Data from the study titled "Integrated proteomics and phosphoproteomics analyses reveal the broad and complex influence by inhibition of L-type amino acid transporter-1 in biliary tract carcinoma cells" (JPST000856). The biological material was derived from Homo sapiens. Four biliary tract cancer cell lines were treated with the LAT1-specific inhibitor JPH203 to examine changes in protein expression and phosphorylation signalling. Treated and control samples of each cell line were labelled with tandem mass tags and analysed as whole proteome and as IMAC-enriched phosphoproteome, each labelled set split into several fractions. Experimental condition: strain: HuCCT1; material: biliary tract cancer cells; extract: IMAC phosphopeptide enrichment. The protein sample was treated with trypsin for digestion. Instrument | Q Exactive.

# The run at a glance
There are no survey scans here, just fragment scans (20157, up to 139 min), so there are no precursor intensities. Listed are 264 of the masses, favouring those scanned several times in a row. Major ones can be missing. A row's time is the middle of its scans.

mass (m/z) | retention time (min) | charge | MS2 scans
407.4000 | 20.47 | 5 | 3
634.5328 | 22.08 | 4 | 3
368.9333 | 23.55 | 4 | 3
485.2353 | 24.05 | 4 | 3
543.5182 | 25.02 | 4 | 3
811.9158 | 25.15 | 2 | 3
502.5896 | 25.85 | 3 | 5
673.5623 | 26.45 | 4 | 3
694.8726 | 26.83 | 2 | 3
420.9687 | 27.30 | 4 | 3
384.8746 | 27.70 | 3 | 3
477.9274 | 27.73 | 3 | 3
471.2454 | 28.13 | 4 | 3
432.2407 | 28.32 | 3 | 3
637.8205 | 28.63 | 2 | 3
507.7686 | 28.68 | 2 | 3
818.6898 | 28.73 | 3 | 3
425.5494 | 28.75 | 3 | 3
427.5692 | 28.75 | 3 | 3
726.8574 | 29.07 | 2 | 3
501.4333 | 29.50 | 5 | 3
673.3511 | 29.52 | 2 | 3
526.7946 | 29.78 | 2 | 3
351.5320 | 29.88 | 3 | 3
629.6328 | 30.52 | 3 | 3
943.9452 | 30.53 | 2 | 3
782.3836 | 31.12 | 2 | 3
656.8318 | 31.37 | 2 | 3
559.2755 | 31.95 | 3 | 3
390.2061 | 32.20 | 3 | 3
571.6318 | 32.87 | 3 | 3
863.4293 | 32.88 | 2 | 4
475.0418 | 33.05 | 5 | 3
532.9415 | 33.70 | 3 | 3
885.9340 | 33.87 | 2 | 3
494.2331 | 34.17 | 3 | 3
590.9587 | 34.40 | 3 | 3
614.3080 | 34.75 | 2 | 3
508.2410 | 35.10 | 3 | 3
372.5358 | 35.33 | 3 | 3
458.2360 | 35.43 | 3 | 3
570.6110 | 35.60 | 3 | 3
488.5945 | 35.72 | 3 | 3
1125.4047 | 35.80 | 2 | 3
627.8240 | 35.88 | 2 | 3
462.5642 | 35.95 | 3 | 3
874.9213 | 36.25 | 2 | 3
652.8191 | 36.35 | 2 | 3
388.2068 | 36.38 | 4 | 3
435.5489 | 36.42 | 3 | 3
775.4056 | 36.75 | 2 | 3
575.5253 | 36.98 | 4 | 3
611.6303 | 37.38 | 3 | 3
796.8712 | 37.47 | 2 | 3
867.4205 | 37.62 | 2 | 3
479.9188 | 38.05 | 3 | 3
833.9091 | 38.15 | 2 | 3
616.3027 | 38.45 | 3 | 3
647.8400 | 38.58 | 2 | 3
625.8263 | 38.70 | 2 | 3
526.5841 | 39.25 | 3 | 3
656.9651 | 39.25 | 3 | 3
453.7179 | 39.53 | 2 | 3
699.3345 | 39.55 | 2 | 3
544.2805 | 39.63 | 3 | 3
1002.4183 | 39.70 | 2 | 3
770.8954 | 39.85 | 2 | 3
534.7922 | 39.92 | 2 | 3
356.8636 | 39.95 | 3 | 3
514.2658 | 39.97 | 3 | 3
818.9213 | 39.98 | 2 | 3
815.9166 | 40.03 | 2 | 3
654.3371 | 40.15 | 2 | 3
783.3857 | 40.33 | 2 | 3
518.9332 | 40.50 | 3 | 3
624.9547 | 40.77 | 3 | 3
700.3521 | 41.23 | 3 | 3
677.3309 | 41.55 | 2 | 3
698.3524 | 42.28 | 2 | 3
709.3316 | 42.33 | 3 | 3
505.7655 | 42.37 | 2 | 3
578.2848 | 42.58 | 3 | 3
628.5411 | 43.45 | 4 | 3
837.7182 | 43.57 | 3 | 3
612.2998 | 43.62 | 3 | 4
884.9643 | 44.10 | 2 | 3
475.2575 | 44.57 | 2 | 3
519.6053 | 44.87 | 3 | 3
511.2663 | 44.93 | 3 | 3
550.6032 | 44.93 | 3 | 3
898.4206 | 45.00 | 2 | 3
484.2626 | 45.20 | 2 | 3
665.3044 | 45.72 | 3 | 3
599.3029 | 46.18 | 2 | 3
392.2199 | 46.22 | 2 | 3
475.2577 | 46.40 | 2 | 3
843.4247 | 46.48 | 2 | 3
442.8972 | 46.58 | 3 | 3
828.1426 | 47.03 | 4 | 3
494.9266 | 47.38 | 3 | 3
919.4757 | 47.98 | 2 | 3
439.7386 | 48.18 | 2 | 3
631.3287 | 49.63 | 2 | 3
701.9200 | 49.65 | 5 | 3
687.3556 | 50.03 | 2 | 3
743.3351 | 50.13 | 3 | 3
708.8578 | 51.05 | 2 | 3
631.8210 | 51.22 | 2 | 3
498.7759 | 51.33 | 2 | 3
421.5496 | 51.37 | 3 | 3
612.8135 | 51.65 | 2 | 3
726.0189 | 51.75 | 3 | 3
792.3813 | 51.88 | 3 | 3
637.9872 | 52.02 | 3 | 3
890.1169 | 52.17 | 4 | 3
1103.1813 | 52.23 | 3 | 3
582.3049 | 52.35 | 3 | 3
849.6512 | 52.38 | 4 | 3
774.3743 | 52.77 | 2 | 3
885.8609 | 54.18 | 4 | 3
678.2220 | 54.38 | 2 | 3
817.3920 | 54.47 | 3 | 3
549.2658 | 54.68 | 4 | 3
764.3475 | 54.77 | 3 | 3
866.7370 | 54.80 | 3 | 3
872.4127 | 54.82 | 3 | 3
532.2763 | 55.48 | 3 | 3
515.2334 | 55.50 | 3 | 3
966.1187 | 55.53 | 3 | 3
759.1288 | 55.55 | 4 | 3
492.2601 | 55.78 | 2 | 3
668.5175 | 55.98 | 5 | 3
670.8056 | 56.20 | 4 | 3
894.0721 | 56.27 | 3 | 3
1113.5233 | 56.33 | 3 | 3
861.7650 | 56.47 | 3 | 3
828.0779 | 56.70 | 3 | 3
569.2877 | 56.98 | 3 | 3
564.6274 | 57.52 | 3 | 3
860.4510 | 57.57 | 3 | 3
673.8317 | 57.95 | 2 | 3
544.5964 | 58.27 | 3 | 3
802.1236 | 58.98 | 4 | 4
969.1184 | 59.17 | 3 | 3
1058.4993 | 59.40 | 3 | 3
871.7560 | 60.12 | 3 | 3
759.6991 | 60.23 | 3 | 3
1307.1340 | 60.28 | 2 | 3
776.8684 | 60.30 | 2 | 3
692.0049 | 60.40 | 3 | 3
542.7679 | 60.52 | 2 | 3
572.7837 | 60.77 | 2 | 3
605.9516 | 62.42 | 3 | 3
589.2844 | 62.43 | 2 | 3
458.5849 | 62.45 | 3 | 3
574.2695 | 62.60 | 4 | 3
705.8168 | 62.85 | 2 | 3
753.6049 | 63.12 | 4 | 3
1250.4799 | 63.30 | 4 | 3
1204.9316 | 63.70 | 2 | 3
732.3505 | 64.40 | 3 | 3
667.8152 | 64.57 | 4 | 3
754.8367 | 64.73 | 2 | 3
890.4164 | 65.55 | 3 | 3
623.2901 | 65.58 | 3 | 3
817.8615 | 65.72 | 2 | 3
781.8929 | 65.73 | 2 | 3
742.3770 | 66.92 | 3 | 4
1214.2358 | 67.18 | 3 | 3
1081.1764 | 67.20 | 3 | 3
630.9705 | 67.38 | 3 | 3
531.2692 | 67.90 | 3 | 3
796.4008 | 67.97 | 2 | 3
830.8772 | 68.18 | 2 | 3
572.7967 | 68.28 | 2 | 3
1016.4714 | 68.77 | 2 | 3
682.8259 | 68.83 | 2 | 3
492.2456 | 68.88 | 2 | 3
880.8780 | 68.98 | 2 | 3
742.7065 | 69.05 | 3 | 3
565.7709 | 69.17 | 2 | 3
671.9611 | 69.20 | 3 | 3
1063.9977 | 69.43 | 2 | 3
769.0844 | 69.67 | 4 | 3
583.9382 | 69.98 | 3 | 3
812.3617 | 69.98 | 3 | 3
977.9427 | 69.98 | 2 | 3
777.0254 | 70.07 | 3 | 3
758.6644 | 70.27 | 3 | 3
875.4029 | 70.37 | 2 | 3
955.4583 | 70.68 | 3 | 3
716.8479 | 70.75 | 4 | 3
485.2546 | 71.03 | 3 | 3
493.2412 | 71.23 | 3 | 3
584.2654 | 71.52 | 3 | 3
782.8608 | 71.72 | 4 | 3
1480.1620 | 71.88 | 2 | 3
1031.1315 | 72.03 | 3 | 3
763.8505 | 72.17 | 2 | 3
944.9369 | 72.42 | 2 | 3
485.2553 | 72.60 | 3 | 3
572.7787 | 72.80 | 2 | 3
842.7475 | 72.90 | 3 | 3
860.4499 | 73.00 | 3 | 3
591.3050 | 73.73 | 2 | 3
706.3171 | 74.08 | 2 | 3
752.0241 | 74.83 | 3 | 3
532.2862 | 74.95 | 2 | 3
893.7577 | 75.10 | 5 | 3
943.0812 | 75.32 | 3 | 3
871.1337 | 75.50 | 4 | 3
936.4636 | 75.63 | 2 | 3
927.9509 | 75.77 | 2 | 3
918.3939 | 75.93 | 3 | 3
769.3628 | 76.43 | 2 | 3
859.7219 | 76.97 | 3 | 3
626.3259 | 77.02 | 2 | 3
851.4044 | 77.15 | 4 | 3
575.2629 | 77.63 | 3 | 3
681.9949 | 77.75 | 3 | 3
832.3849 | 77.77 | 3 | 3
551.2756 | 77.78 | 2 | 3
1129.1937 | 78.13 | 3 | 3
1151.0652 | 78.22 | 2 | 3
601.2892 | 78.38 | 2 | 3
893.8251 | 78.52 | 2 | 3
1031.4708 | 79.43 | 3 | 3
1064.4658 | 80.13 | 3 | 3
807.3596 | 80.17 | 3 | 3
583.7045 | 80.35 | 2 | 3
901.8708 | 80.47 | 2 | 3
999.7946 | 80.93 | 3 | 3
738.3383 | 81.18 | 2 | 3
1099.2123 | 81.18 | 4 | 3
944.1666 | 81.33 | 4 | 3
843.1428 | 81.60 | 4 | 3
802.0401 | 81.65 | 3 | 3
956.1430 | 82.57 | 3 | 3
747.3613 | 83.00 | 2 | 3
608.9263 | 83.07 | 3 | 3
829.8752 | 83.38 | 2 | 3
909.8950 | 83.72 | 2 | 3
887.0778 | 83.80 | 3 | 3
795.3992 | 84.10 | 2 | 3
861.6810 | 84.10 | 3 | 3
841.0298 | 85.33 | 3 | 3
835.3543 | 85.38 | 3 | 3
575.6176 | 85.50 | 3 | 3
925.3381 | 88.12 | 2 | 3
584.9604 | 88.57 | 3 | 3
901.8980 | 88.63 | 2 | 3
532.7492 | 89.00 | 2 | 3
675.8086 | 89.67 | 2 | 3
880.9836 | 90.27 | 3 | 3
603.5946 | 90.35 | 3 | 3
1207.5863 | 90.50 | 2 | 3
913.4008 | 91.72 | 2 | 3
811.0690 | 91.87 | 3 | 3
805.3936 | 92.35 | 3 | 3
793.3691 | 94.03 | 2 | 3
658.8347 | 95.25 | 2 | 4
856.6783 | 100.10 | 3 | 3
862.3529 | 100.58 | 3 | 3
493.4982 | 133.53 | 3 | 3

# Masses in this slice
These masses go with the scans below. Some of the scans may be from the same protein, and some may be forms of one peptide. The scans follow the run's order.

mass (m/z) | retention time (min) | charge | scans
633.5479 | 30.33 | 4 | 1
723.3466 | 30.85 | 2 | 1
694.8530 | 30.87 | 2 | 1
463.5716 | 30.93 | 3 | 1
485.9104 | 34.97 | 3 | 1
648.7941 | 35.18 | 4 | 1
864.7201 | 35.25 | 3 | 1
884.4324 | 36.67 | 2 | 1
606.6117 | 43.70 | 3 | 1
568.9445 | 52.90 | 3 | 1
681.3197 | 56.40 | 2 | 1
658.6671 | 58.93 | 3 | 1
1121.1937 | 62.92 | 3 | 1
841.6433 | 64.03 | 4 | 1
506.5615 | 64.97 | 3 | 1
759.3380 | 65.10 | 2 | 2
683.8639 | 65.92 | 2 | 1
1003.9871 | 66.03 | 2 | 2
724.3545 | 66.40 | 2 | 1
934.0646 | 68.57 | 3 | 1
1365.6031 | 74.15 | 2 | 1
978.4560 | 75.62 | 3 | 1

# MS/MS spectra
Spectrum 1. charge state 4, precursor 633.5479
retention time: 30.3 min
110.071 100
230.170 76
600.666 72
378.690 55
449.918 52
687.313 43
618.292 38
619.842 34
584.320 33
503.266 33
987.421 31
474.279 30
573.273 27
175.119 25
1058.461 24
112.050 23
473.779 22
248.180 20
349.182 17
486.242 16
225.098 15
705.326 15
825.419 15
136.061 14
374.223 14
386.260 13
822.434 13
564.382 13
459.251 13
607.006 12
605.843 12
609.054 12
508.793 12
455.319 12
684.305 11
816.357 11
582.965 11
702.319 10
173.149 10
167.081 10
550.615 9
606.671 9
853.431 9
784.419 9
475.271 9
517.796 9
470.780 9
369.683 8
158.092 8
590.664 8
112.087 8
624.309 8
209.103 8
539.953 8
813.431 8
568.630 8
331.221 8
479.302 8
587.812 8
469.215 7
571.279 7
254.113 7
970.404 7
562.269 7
Peak assignments: 175.119 -> y1 | 349.182 -> y3 | 486.242 -> y4 | 573.273 -> y5 | 702.319 -> y6 | 816.357 -> y7 | 987.421 -> y9 | 1058.461 -> y10 | 825.419 -> y13²⁺ | 550.615 -> y13³⁺ | 582.965 -> y14³⁺ | 374.223 -> b2 | 503.266 -> b3 | 618.292 -> b4 | 158.092 -> y1-NH3 | 469.215 -> y4-NH3 | 684.305 -> y6-H2O | 970.404 -> y9-NH3 | 687.313 -> b5-H3PO4 | 619.842 -> b8-H3PO4²⁺ | 475.271 -> a3 | 609.054 -> precursor-H3PO4⁴⁺ | 209.103 -> internal HA | 225.098 -> internal SH | 455.319 -> internal PK[TMT6plex] | 110.071 -> immonium H | 112.087 -> immonium R-NH3 | 230.170 -> tag ion
Peptide call: [TMT6plex]-GSEDS[Phospho]PPK[TMT6plex]HAGNNESHSSR
Match confidence: 99%
Protein: Phosphatidylserine synthase 1 (PTDSS1, P48651)

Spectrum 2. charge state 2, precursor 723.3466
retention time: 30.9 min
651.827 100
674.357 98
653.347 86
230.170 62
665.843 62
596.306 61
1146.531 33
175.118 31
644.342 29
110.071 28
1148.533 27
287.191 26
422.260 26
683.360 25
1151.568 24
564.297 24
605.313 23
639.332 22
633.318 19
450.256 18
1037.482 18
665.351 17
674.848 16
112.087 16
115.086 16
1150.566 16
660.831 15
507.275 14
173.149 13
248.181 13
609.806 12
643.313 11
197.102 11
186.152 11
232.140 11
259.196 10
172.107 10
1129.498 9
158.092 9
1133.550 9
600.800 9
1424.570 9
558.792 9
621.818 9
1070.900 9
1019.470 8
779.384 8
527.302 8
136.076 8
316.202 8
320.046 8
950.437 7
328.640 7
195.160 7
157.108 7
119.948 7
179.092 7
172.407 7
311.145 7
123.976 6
Peak assignments: no assignments
Peptide call: unidentified

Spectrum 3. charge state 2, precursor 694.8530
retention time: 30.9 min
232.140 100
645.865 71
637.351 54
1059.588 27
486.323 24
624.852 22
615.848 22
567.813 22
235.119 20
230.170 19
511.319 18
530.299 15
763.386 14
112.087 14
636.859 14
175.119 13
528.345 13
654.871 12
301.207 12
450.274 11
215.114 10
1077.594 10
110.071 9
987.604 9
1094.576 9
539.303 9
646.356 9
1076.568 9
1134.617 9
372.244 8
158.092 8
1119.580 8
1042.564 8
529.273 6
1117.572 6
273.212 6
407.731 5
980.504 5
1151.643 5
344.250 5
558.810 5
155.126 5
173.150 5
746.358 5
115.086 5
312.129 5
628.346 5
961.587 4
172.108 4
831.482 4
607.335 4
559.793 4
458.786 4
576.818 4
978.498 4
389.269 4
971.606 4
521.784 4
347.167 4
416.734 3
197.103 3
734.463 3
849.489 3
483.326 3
Peak assignments: 175.119 -> y1 | 232.140 -> y2 | 347.167 -> y3 | 301.207 -> b1 | 372.244 -> b2 | 528.345 -> b3 | 158.092 -> y1-NH3 | 215.114 -> y2-NH3 | 529.273 -> y5-H3PO4 | 763.386 -> y7-H3PO4 | 511.319 -> b3-NH3 | 831.482 -> b6-H3PO4 | 1059.588 -> b8-H3PO4 | 530.299 -> b8-H3PO4²⁺ | 558.810 -> b9-H3PO4²⁺ | 273.212 -> a1 | 344.250 -> a2 | 645.865 -> precursor-H3PO4²⁺ | 235.119 -> internal PH | 110.071 -> immonium H | 112.087 -> immonium R-NH3 | 230.170 -> tag ion
Peptide call: [TMT6plex]-AARPHS[Phospho]IDGR
Match confidence: 99%
Protein: Heterogeneous nuclear ribonucleoproteins A2/B1 (HNRNPA2B1, P22626)

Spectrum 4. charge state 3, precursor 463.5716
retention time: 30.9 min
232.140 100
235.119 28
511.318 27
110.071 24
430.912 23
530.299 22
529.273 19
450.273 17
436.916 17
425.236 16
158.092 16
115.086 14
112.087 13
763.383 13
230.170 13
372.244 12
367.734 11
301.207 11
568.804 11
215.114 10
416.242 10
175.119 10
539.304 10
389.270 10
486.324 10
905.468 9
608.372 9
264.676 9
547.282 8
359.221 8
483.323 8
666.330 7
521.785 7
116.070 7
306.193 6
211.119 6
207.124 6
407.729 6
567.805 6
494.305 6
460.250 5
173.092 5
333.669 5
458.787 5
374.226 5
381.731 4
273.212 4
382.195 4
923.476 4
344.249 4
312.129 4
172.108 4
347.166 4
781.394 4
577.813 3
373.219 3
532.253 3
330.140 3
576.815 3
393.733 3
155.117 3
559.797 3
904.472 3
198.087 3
The same neutral mass as scan 3, at another charge and at about the same time. Recurring here: that scan's b1, b2, y1, y2 and y3.
Peak assignments: 175.119 -> y1 | 232.140 -> y2 | 347.166 -> y3 | 460.250 -> y4 | 301.207 -> b1 | 372.244 -> b2 | 264.676 -> b3²⁺ | 381.731 -> b5²⁺ | 158.092 -> y1-NH3 | 215.114 -> y2-NH3 | 330.140 -> y3-NH3 | 529.273 -> y5-H3PO4 | 666.330 -> y6-H3PO4 | 333.669 -> y6-H3PO4²⁺ | 763.383 -> y7-H3PO4 | 382.195 -> y7-H3PO4²⁺ | 511.318 -> b3-NH3 | 608.372 -> b4-NH3 | 373.219 -> b5-NH3²⁺ | 416.242 -> b6-H3PO4²⁺ | 530.299 -> b8-H3PO4²⁺ | 273.212 -> a1 | 344.249 -> a2 | 430.912 -> precursor-H3PO4³⁺ | 207.124 -> internal PH-CO | 235.119 -> internal PH | 110.071 -> immonium H | 112.087 -> immonium R-NH3 | 230.170 -> tag ion
Peptide call: [TMT6plex]-AARPHS[Phospho]IDGR
Match confidence: 99%
Protein: Heterogeneous nuclear ribonucleoproteins A2/B1 (HNRNPA2B1, P22626)

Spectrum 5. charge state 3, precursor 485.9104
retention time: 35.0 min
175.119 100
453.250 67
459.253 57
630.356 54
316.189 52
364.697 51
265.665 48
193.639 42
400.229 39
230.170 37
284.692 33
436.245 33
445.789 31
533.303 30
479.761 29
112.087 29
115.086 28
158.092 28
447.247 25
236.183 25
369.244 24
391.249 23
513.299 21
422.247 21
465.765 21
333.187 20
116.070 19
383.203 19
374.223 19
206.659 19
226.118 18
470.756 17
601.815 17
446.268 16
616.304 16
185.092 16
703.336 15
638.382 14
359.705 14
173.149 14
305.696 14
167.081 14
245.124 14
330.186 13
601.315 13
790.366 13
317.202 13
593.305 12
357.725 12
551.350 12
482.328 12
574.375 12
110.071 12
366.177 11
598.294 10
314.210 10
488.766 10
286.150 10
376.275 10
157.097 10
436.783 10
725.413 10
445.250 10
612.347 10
Peak assignments: 175.119 -> y1 | 400.229 -> y3 | 616.304 -> y5 | 703.336 -> y6 | 790.366 -> y7 | 193.639 -> b1²⁺ | 158.092 -> y1-NH3 | 286.150 -> y2-NH3 | 383.203 -> y3-NH3 | 598.294 -> y5-H2O | 482.328 -> b2-NH3 | 284.692 -> b3-H3PO4²⁺ | 436.245 -> b6-H3PO4²⁺ | 479.761 -> b7-H3PO4²⁺ | 453.250 -> precursor-H3PO4³⁺ | 112.087 -> immonium R-NH3 | 230.170 -> tag ion
Peptide call: [TMT6plex]-RLS[Phospho]SSESPQR
Match confidence: 98%
Protein: Testis-specific Y-encoded-like protein 2 (TSPYL2, Q9H2G4)

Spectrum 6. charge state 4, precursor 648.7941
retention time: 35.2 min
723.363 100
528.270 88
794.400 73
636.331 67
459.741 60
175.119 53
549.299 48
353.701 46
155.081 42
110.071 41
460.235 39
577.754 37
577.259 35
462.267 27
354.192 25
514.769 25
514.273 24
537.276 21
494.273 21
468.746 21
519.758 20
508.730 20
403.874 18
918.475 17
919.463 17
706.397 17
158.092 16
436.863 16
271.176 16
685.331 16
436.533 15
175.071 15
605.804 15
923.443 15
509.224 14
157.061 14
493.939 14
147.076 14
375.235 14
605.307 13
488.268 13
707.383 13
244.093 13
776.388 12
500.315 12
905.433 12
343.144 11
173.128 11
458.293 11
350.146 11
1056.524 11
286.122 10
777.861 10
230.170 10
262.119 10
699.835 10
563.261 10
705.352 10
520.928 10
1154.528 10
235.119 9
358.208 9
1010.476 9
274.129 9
Peak assignments: 175.119 -> y1 | 375.235 -> y3 | 462.267 -> y4 | 549.299 -> y5 | 636.331 -> y6 | 723.363 -> y7 | 794.400 -> y8 | 500.315 -> b2 | 508.730 -> b6²⁺ | 577.259 -> b7²⁺ | 436.533 -> b9³⁺ | 158.092 -> y1-NH3 | 271.176 -> y2-NH3 | 358.208 -> y3-NH3 | 705.352 -> y7-H2O | 776.388 -> y8-H2O | 905.433 -> y9-NH3 | 706.397 -> b4-H3PO4 | 353.701 -> b4-H3PO4²⁺ | 918.475 -> b6-H3PO4 | 459.741 -> b6-H3PO4²⁺ | 528.270 -> b7-H3PO4²⁺ | 605.307 -> b9-H3PO4²⁺ | 147.076 -> internal SS-CO | 155.081 -> internal PG | 157.061 -> internal SS-H2O | 175.071 -> internal SS | 235.119 -> internal HP | 286.122 -> internal PGM | 343.144 -> internal PGMG | 350.146 -> internal PDH | 110.071 -> immonium H | 230.170 -> tag ion | 436.863 -> b9³⁺ isotope | 605.804 -> b9-H3PO4²⁺ isotope
Peptide call: [TMT6plex]-NRHS[Phospho]PDHPGMGSSQASSSSSLR picked at isotope +1
Match confidence: 99%
Protein: Mediator of RNA polymerase II transcription subunit 19 (MED19, A0JLT2)

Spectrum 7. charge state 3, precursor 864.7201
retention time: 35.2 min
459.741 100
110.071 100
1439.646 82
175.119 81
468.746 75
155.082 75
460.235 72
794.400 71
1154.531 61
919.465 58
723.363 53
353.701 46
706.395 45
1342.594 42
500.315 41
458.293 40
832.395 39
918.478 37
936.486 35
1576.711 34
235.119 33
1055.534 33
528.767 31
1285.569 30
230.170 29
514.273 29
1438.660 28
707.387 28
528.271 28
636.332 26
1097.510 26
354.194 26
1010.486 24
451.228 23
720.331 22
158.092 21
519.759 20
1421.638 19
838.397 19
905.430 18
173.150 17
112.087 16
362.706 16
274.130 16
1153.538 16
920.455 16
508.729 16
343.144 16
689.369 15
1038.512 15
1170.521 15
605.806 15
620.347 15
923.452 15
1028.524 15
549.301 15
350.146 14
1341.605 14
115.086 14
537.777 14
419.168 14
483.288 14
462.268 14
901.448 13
Peak assignments: 175.119 -> y1 | 462.268 -> y4 | 549.301 -> y5 | 636.332 -> y6 | 723.363 -> y7 | 794.400 -> y8 | 1153.538 -> y12 | 1341.605 -> y14 | 1438.660 -> y15 | 500.315 -> b2 | 508.729 -> b6²⁺ | 158.092 -> y1-NH3 | 905.430 -> y9-NH3 | 1421.638 -> y15-NH3 | 483.288 -> b2-NH3 | 620.347 -> b3-NH3 | 706.395 -> b4-H3PO4 | 353.701 -> b4-H3PO4²⁺ | 918.478 -> b6-H3PO4 | 459.741 -> b6-H3PO4²⁺ | 1055.534 -> b7-H3PO4 | 528.271 -> b7-H3PO4²⁺ | 155.082 -> internal PG | 235.119 -> internal HP | 343.144 -> internal PGMG | 350.146 -> internal PDH | 110.071 -> immonium H | 112.087 -> immonium R-NH3 | 230.170 -> tag ion
Peptide call: [TMT6plex]-NRHS[Phospho]PDHPGMGSSQASSSSSLR picked at isotope +1
Match confidence: 99%
Protein: Mediator of RNA polymerase II transcription subunit 19 (MED19, A0JLT2)

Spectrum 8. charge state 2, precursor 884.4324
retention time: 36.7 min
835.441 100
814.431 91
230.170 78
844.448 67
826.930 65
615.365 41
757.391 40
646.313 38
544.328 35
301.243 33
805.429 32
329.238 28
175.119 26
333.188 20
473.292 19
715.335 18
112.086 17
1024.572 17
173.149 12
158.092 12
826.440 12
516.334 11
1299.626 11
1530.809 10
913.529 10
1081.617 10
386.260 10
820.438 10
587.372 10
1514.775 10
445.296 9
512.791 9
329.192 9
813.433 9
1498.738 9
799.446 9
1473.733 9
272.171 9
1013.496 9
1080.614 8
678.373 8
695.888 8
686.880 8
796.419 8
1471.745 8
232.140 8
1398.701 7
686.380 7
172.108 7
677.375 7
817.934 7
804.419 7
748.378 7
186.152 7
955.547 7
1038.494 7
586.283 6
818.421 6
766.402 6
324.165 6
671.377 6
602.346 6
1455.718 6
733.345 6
Peak assignments: 175.119 -> y1 | 232.140 -> y2 | 333.188 -> y3 | 646.313 -> y6 | 329.238 -> b1 | 386.260 -> b2 | 473.292 -> b3 | 544.328 -> b4 | 615.365 -> b5 | 799.446 -> b7 | 955.547 -> b8 | 158.092 -> y1-NH3 | 715.335 -> y7-H3PO4 | 1024.572 -> b9-H3PO4 | 512.791 -> b9-H3PO4²⁺ | 301.243 -> a1 | 445.296 -> a3 | 516.334 -> a4 | 587.372 -> a5 | 835.441 -> precursor-H3PO4²⁺ | 112.086 -> immonium R-NH3 | 230.170 -> tag ion
Peptide call: [TMT6plex]-VGSAAPSRS[Phospho]PSETGR
Match confidence: 99%
Protein: Protein FAM8A1 (FAM8A1, Q9UBU6)

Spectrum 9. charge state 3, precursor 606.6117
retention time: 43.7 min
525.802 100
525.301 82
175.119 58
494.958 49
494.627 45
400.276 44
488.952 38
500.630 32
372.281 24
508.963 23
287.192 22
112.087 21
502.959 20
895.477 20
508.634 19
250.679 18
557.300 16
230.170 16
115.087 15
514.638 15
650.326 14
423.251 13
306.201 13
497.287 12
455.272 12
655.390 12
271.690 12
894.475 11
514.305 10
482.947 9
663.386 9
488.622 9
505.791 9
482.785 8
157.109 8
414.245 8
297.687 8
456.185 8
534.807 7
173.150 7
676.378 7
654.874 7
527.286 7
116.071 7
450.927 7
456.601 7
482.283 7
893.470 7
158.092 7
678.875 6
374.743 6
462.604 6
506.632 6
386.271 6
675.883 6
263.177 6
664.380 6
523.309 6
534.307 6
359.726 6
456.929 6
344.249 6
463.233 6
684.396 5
Peak assignments: no assignments
Peptide call: unidentified

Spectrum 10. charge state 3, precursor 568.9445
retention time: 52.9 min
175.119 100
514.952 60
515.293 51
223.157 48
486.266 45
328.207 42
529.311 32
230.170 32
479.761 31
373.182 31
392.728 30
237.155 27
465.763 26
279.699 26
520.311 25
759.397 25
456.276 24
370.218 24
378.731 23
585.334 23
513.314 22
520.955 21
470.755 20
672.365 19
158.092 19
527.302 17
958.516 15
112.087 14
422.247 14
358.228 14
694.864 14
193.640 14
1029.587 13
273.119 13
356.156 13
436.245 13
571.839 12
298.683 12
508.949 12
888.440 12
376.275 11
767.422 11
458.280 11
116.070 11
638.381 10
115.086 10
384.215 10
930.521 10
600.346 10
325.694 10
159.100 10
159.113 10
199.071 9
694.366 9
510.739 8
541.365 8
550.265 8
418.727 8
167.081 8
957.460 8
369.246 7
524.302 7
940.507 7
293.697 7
Peak assignments: 175.119 -> y1 | 550.265 -> y4 | 193.640 -> b1²⁺ | 237.155 -> b2²⁺ | 293.697 -> b3²⁺ | 158.092 -> y1-NH3 | 273.119 -> y2-NH3 | 373.182 -> y3-CH4SO | 486.266 -> y4-CH4SO | 585.334 -> y5-CH4SO | 672.365 -> y6-CH4SO | 759.397 -> y7-CH4SO | 888.440 -> y8-CH4SO | 456.276 -> b2-NH3 | 328.207 -> b4-H3PO4²⁺ | 392.728 -> b5-H3PO4²⁺ | 436.245 -> b6-H3PO4²⁺ | 958.516 -> b7-H3PO4 | 479.761 -> b7-H3PO4²⁺ | 112.087 -> immonium R-NH3 | 230.170 -> tag ion
Peptide call: [TMT6plex]-RSLS[Phospho]ESSVIM[Oxidation]DR
Match confidence: 95%
Protein: Zinc finger protein 106 (ZNF106, Q9H2Y7)

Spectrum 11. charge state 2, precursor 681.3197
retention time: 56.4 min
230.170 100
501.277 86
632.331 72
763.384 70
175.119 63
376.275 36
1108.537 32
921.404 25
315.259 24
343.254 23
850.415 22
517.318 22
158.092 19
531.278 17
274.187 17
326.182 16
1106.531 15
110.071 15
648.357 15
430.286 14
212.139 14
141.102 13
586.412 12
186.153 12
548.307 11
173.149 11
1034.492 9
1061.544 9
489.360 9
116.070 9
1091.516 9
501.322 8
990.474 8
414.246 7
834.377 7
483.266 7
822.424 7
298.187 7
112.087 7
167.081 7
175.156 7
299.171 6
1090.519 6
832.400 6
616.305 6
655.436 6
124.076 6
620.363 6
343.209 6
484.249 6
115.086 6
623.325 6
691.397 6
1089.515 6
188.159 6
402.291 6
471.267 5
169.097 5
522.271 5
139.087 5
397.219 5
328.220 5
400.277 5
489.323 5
Peak assignments: 175.119 -> y1 | 274.187 -> y2 | 343.254 -> b1 | 430.286 -> b2 | 517.318 -> b3 | 648.357 -> b4 | 763.384 -> b5 | 850.415 -> b6 | 158.092 -> y1-NH3 | 343.209 -> y3-H3PO4 | 414.246 -> y4-H3PO4 | 501.277 -> y5-H3PO4 | 616.305 -> y6-H3PO4 | 834.377 -> y8-H3PO4 | 921.404 -> y9-H3PO4 | 832.400 -> b6-H2O | 990.474 -> b8-H3PO4 | 315.259 -> a1 | 402.291 -> a2 | 489.323 -> a3 | 620.363 -> a4 | 822.424 -> a6 | 632.331 -> precursor-H3PO4²⁺ | 112.087 -> immonium R-NH3 | 230.170 -> tag ion
Peptide call: [TMT6plex]-LSSMDSAS[Phospho]VR
Match confidence: 99%
Protein: Disintegrin and metalloproteinase domain-containing protein 17 (ADAM17, P78536)

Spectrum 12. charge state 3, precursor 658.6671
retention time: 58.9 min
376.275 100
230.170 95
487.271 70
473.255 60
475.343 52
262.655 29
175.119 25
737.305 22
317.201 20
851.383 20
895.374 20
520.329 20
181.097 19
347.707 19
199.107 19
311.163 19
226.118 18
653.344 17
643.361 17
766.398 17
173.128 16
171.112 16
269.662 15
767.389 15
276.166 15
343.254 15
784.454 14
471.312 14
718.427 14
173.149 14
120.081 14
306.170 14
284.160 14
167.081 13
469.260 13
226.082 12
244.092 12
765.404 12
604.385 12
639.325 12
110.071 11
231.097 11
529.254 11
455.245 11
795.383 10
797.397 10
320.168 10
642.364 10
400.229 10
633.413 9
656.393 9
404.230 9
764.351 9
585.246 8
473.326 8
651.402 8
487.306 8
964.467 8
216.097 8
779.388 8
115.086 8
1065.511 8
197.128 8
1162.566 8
Peak assignments: 376.275 -> y1 | 475.343 -> y2 | 604.385 -> y3 | 718.427 -> y4 | 317.201 -> b1 | 404.230 -> b2 | 473.255 -> b3-H3PO4 | 737.305 -> b5-H2O | 895.374 -> b7-H2O | 230.170 -> tag ion
Peptide call: [TMT6plex]-SSS[Phospho]PSASLTENEVK[TMT6plex]
Match confidence: 95%
Protein: Isoform 5 of Histone-lysine N-methyltransferase NSD2 (NSD2, O96028-5)

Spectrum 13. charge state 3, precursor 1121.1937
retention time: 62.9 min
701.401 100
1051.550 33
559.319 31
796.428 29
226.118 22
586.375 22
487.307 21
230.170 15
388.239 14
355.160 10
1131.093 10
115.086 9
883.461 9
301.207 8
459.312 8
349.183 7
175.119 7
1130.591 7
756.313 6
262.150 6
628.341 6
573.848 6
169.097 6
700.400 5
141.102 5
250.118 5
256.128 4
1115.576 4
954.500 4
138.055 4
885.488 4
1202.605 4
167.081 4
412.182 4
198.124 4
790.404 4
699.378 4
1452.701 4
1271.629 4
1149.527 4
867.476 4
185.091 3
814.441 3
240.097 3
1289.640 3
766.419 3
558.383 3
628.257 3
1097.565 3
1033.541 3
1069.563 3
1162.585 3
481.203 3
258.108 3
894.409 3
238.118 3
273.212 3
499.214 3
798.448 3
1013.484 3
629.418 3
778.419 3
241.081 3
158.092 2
Peak assignments: 175.119 -> y1 | 262.150 -> y2 | 349.183 -> y3 | 559.319 -> y5 | 894.409 -> y8 | 1149.527 -> y11 | 301.207 -> b1 | 388.239 -> b2 | 487.307 -> b3 | 586.375 -> b4 | 701.401 -> b5 | 798.448 -> b6 | 885.488 -> b7 | 1115.576 -> b9 | 1202.605 -> b10 | 1289.640 -> b11 | 158.092 -> y1-NH3 | 628.341 -> y6-H3PO4 | 699.378 -> y7-H3PO4 | 796.428 -> y8-H3PO4 | 883.461 -> y9-H3PO4 | 954.500 -> y10-H3PO4 | 1051.550 -> y11-H3PO4 | 1452.701 -> y15-H3PO4 | 867.476 -> b7-H2O | 1097.565 -> b9-H2O | 1271.629 -> b11-H2O | 273.212 -> a1 | 459.312 -> a3 | 558.383 -> a4 | 141.102 -> internal PA-CO | 167.081 -> internal PS-H2O | 169.097 -> internal PA | 185.091 -> internal PS | 198.124 -> internal PQ-CO | 226.118 -> internal PQ | 238.118 -> internal SPA-H2O | 240.097 -> internal QE-H2O | 256.128 -> internal SPA | 258.108 -> internal QE | 355.160 -> internal PQE | 412.182 -> internal PQEG | 499.214 -> internal PQEGS | 628.257 -> internal PQEGSE | 230.170 -> tag ion
Peptide call: [TMT6plex]-ASVVDPSTESSPAPQEGSEQPASPAS[Phospho]PLSSR
Match confidence: 99%
Protein: TBC1 domain family member 9B (TBC1D9B, Q66K14)

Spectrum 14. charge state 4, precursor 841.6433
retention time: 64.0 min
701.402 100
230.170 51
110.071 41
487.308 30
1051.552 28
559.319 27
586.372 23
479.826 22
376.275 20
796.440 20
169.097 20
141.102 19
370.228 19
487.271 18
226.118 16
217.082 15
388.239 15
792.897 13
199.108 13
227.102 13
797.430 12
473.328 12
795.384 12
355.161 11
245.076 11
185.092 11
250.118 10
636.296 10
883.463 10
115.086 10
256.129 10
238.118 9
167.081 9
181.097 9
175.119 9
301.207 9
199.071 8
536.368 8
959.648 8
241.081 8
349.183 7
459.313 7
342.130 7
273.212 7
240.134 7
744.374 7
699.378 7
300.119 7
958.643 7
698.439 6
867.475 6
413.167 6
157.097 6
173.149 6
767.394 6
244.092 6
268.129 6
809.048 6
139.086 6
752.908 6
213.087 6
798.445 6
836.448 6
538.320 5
Peak assignments: 175.119 -> y1 | 349.183 -> y3 | 559.319 -> y5 | 301.207 -> b1 | 388.239 -> b2 | 487.308 -> b3 | 586.372 -> b4 | 701.402 -> b5 | 699.378 -> y7-H3PO4 | 883.463 -> y9-H3PO4 | 1051.552 -> y11-H3PO4 | 370.228 -> b2-H2O | 867.475 -> b7-H2O | 273.212 -> a1 | 459.313 -> a3 | 238.118 -> internal SPA-H2O | 256.129 -> internal SPA | 300.119 -> internal DPS | 355.161 -> internal PQE | 230.170 -> tag ion
Peptide call: [TMT6plex]-ASVVDPSTESSPAPQEGSEQPASPAS[Phospho]PLSSR picked at isotope +2
Match confidence: 90%
Protein: TBC1 domain family member 9B (TBC1D9B, Q66K14)

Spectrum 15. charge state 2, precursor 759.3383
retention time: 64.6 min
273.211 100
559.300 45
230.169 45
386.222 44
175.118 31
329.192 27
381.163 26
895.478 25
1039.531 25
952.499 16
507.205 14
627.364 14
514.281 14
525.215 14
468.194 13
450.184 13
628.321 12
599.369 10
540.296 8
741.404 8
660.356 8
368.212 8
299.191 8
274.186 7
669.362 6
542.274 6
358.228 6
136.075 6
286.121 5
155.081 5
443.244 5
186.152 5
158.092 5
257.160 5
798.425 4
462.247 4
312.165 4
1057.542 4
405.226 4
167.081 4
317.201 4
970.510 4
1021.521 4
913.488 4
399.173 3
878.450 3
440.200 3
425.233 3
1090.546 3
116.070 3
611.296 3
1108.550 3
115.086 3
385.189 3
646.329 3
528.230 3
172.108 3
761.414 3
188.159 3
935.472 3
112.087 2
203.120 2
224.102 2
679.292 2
Peak assignments: 175.118 -> y1 | 274.186 -> y2 | 405.226 -> y3 | 462.247 -> y4 | 559.300 -> y5 | 646.329 -> y6 | 158.092 -> y1-NH3 | 257.160 -> y2-NH3 | 542.274 -> y5-NH3 | 628.321 -> y6-H2O | 317.201 -> a1 | 112.087 -> immonium R-NH3 | 230.169 -> tag ion
Peptide call: [TMT6plex]-DSVT[Phospho]C[Carbamidomethyl]SPGMVR
Match confidence: 45%
Competing matches: [TMT6plex]-DSVTC[Carbamidomethyl]S[Phospho]PGMVR, 35%; [TMT6plex]-DS[Phospho]VTC[Carbamidomethyl]SPGMVR, 15%
The doubt is over which residue is modified.
Protein: DnaJ homolog subfamily C member 1 (DNAJC1, Q96KC8)

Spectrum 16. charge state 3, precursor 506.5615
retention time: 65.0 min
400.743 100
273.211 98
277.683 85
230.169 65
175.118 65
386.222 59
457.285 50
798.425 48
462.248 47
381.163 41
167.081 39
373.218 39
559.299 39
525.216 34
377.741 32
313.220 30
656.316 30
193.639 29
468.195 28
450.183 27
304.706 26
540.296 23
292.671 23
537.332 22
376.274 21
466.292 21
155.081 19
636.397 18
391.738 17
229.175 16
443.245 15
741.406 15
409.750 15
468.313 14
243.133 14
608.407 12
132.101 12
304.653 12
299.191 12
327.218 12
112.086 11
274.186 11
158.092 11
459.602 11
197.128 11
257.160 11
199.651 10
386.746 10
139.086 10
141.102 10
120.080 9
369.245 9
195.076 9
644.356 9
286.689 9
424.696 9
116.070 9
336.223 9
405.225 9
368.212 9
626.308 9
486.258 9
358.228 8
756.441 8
Peak assignments: 175.118 -> y1 | 274.186 -> y2 | 405.225 -> y3 | 462.248 -> y4 | 559.299 -> y5 | 158.092 -> y1-NH3 | 257.160 -> y2-NH3 | 112.086 -> immonium R-NH3 | 230.169 -> tag ion
Peptide call: [TMT6plex]-DSVTC[Carbamidomethyl]S[Phospho]PGMVR
Match confidence: 70%
Competing matches: [TMT6plex]-DSVT[Phospho]C[Carbamidomethyl]SPGMVR, 15%; none of these, 15%
The doubt is over which residue is modified.
Protein: DnaJ homolog subfamily C member 1 (DNAJC1, Q96KC8)

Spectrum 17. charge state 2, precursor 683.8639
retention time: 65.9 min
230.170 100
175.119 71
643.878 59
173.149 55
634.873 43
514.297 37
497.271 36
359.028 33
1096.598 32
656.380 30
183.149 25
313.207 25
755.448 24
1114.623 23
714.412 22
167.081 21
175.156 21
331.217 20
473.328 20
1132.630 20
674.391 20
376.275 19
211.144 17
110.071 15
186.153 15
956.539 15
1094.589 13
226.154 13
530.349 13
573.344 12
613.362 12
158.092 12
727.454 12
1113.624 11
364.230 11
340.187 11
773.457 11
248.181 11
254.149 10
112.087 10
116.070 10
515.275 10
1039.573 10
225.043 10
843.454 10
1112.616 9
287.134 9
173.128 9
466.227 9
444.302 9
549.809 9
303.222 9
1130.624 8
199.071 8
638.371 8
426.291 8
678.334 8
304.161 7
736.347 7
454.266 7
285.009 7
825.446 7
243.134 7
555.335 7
Peak assignments: 175.119 -> y1 | 304.161 -> y2 | 514.297 -> y4 | 613.362 -> y5 | 714.412 -> y6 | 843.454 -> y7 | 956.539 -> y8 | 158.092 -> y1-NH3 | 287.134 -> y2-NH3 | 497.271 -> y4-NH3 | 825.446 -> y7-H2O | 426.291 -> b2-H3PO4 | 555.335 -> b3-H3PO4 | 656.380 -> b4-H3PO4 | 736.347 -> b4-H2O | 755.448 -> b5-H3PO4 | 634.873 -> precursor-H3PO4²⁺ | 340.187 -> internal PLE | 112.087 -> immonium R-NH3 | 230.170 -> tag ion
Peptide call: [TMT6plex]-T[Phospho]LETVPLER
Match confidence: 98%
Protein: Heterogeneous nuclear ribonucleoproteins A2/B1 (HNRNPA2B1, P22626)

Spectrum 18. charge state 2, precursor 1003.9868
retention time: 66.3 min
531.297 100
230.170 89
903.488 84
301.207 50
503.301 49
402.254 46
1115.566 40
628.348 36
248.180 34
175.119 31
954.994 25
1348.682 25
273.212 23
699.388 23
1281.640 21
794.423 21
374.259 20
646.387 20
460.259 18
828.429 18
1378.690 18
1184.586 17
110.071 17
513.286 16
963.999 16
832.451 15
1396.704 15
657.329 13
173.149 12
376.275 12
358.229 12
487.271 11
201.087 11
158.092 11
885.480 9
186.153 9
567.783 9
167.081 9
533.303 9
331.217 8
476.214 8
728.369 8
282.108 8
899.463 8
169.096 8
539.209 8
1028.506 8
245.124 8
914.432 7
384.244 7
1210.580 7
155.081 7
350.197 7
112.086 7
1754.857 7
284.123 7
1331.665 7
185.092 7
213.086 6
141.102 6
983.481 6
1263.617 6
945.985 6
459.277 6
Peak assignments: 175.119 -> y1 | 533.303 -> y5 | 646.387 -> y6 | 832.451 -> y8 | 903.488 -> y9 | 1115.566 -> y11 | 301.207 -> b1 | 402.254 -> b2 | 531.297 -> b3 | 628.348 -> b4 | 158.092 -> y1-NH3 | 245.124 -> y2-NH3 | 885.480 -> y9-H2O | 1184.586 -> y12-H3PO4 | 1281.640 -> y13-H3PO4 | 1378.690 -> y14-H3PO4 | 384.244 -> b2-H2O | 513.286 -> b3-H2O | 794.423 -> b6-H3PO4 | 273.212 -> a1 | 374.259 -> a2 | 503.301 -> a3 | 954.994 -> precursor-H3PO4²⁺ | 185.092 -> internal PD-CO | 213.086 -> internal PD | 284.123 -> internal PDA | 112.086 -> immonium R-NH3 | 230.170 -> tag ion
Peptide call: [TMT6plex]-ATEPPS[Phospho]PDAGELSLASR
Match confidence: 99%
Protein: ATP-dependent RNA helicase SUPV3L1, mitochondrial (SUPV3L1, Q8IYB8)

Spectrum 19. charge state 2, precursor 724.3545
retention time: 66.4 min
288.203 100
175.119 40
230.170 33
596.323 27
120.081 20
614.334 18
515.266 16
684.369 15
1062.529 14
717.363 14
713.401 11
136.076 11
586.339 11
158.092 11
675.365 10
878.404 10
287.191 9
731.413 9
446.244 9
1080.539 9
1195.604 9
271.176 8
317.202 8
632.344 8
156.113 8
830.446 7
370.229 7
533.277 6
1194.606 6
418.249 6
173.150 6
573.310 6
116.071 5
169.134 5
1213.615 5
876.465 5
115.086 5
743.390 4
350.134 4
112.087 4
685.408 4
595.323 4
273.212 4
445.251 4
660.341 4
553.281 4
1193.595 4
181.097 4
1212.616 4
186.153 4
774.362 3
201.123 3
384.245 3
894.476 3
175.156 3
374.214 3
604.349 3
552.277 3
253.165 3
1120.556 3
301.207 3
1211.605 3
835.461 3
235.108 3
Peak assignments: 175.119 -> y1 | 288.203 -> y2 | 835.461 -> y7 | 317.202 -> b1 | 446.244 -> b2 | 158.092 -> y1-NH3 | 271.176 -> y2-NH3 | 515.266 -> b3-H3PO4 | 614.334 -> b4-H3PO4 | 713.401 -> b5-H3PO4 | 876.465 -> b6-H3PO4 | 1062.529 -> b8-H3PO4 | 418.249 -> a2 | 675.365 -> precursor-H3PO4²⁺ | 235.108 -> internal YA | 350.134 -> internal YAD | 112.087 -> immonium R-NH3 | 136.076 -> immonium Y | 230.170 -> tag ion
Peptide call: [TMT6plex]-SES[Phospho]VVYADIR
Match confidence: 98%
Protein: Myelin protein zero-like protein 1 (MPZL1, O95297)

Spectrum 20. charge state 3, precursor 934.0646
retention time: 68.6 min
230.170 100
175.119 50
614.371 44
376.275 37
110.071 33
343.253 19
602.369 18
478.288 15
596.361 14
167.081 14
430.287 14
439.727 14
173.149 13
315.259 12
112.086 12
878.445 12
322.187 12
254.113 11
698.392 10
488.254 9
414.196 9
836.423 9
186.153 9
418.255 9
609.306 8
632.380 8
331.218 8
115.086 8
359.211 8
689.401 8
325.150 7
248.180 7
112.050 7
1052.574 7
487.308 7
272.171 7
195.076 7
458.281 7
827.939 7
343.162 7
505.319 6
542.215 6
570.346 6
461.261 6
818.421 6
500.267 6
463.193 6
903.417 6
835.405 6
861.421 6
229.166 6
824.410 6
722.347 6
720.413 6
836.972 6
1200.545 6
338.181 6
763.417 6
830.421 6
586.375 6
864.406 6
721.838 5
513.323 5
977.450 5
Peak assignments: 175.119 -> y1 | 331.218 -> y2 | 478.288 -> y3 | 878.445 -> y7 | 439.727 -> y7²⁺ | 343.253 -> b1 | 430.287 -> b2 | 632.380 -> b4 | 461.261 -> y3-NH3 | 861.421 -> y7-NH3 | 513.323 -> b3-H2O | 614.371 -> b4-H2O | 315.259 -> a1 | 110.071 -> immonium H | 112.086 -> immonium R-NH3 | 230.170 -> tag ion
Peptide call: [TMT6plex]-LSTTPS[Phospho]PTS[Phospho]S[Phospho]LHEDGVEDFRR
Match confidence: 20%
Competing matches: [TMT6plex]-LSTTPS[Phospho]PT[Phospho]S[Phospho]SLHEDGVEDFRR, 15%; [TMT6plex]-LSTTPS[Phospho]PT[Phospho]SS[Phospho]LHEDGVEDFRR, 15%; [TMT6plex]-LSTT[Phospho]PS[Phospho]PTS[Phospho]SLHEDGVEDFRR, 10%; none of these, 40%
The doubt is over which residue is modified.
Protein: TOX high mobility group box family member 4 (TOX4, O94842), if the peptide is right

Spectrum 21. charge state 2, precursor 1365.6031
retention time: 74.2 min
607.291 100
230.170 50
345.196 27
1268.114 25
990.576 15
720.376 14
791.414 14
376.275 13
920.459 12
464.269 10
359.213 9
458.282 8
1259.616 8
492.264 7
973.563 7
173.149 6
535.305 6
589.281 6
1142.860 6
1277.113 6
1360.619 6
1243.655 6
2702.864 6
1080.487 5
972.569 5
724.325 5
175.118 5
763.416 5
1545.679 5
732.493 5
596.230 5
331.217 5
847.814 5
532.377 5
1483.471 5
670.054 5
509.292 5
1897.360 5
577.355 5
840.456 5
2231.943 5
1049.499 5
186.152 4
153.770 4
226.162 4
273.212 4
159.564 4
Peak assignments: 376.275 -> y1 | 532.377 -> y2 | 732.493 -> y4 | 990.576 -> y6 | 345.196 -> b1 | 492.264 -> b2 | 607.291 -> b3 | 720.376 -> b4 | 791.414 -> b5 | 920.459 -> b6 | 972.569 -> y6-H2O | 589.281 -> b3-H2O | 1360.619 -> b10-H3PO4 | 464.269 -> a2 | 763.416 -> a5 | 230.170 -> tag ion
Peptide call: [TMT6plex]-DFDIAEQNES[Phospho]S[Phospho]DEESLRK[TMT6plex]
Match confidence: 99%
Protein: DnaJ homolog subfamily C member 1 (DNAJC1, Q96KC8)

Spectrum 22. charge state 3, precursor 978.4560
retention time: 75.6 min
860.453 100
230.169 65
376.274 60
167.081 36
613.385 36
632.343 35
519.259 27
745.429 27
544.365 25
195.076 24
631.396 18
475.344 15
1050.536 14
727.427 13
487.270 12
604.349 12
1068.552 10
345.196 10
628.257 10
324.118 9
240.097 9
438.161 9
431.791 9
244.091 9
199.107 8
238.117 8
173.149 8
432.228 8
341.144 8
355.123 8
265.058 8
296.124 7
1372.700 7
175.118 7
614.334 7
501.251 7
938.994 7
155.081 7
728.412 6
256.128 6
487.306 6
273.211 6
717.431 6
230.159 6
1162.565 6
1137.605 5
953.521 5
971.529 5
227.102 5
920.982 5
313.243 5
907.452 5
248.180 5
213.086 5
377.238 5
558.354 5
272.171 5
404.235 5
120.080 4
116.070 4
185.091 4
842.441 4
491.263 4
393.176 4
Peak assignments: 376.274 -> y1 | 475.344 -> y2 | 345.196 -> b1 | 432.228 -> b2 | 519.259 -> b3 | 632.343 -> b4 | 745.429 -> b5 | 860.453 -> b6 | 544.365 -> y3-H3PO4 | 631.396 -> y4-H3PO4 | 971.529 -> y7-H3PO4 | 501.251 -> b3-H2O | 614.334 -> b4-H2O | 842.441 -> b6-H2O | 404.235 -> a2 | 491.263 -> a3 | 604.349 -> a4 | 717.431 -> a5 | 155.081 -> internal PG | 185.091 -> internal DP-CO | 199.107 -> internal PE-CO | 213.086 -> internal DP | 227.102 -> internal PE | 238.117 -> internal PGT-H2O | 244.091 -> internal QD | 256.128 -> internal PGT | 265.058 -> internal PS[Phospho] | 341.144 -> internal PEN | 628.257 -> internal PGTEQD | 230.169 -> tag ion
Peptide call: [TMT6plex]-DSSIIDPGTEQDLPS[Phospho]PENSS[Phospho]VK[TMT6plex]
Match confidence: 70%
Competing matches: [TMT6plex]-DSSIIDPGT[Phospho]EQDLPSPENSS[Phospho]VK[TMT6plex], 25%
The doubt is over which residue is modified.
Protein: Ubiquitin carboxyl-terminal hydrolase 34 (USP34, Q70CQ2)

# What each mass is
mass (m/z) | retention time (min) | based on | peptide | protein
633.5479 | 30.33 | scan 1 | [TMT6plex]-GSEDS[Phospho]PPK[TMT6plex]HAGNNESHSSR | PTDSS1
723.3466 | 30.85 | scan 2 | unlabelled | -
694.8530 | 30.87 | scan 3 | [TMT6plex]-AARPHS[Phospho]IDGR | HNRNPA2B1
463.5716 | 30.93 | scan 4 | [TMT6plex]-AARPHS[Phospho]IDGR | HNRNPA2B1
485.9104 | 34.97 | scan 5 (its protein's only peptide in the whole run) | [TMT6plex]-RLS[Phospho]SSESPQR | TSPYL2 (rests on one peptide)
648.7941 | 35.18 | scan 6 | [TMT6plex]-NRHS[Phospho]PDHPGMGSSQASSSSSLR picked at isotope +1 | MED19
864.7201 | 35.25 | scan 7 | [TMT6plex]-NRHS[Phospho]PDHPGMGSSQASSSSSLR picked at isotope +1 | MED19
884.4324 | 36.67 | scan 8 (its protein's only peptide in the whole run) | [TMT6plex]-VGSAAPSRS[Phospho]PSETGR | FAM8A1 (rests on one peptide)
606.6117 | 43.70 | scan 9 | unlabelled | -
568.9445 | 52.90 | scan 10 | [TMT6plex]-RSLS[Phospho]ESSVIM[Oxidation]DR | ZNF106
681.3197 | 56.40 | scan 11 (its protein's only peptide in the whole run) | [TMT6plex]-LSSMDSAS[Phospho]VR | ADAM17 (rests on one peptide)
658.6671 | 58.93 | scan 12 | [TMT6plex]-SSS[Phospho]PSASLTENEVK[TMT6plex] | NSD2
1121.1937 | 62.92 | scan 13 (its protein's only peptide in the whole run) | [TMT6plex]-ASVVDPSTESSPAPQEGSEQPASPAS[Phospho]PLSSR | TBC1D9B (rests on one peptide)
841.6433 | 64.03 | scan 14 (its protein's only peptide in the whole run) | [TMT6plex]-ASVVDPSTESSPAPQEGSEQPASPAS[Phospho]PLSSR picked at isotope +2 | TBC1D9B (rests on one peptide)
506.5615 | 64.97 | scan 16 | [TMT6plex]-DSVTC[Carbamidomethyl]S[Phospho]PGMVR (site uncertain) | DNAJC1
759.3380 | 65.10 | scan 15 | [TMT6plex]-DSVT[Phospho]C[Carbamidomethyl]SPGMVR (site uncertain) | DNAJC1
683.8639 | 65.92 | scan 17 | [TMT6plex]-T[Phospho]LETVPLER | HNRNPA2B1
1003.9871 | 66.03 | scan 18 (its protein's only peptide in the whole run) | [TMT6plex]-ATEPPS[Phospho]PDAGELSLASR | SUPV3L1 (rests on one peptide)
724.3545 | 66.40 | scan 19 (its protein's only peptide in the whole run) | [TMT6plex]-SES[Phospho]VVYADIR | MPZL1 (rests on one peptide)
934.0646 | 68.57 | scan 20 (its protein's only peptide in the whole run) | [TMT6plex]-LSTTPS[Phospho]PTS[Phospho]S[Phospho]LHEDGVEDFRR (only a guess) | TOX4, if the peptide is right (rests on one peptide)
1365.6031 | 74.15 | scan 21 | [TMT6plex]-DFDIAEQNES[Phospho]S[Phospho]DEESLRK[TMT6plex] | DNAJC1
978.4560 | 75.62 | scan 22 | [TMT6plex]-DSSIIDPGTEQDLPS[Phospho]PENSS[Phospho]VK[TMT6plex] (site uncertain) | USP34

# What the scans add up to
- Scans 3, 4 and 17: 2 peptides of Heterogeneous nuclear ribonucleoproteins A2/B1 (HNRNPA2B1, P22626). These scans cover residues 4-12 and 80-89 of its 353 residues.
- Scans 15, 16 and 21: 2 peptides of DnaJ homolog subfamily C member 1 (DNAJC1, Q96KC8). These scans cover residues 376-386 and 470-487 of its 554 residues.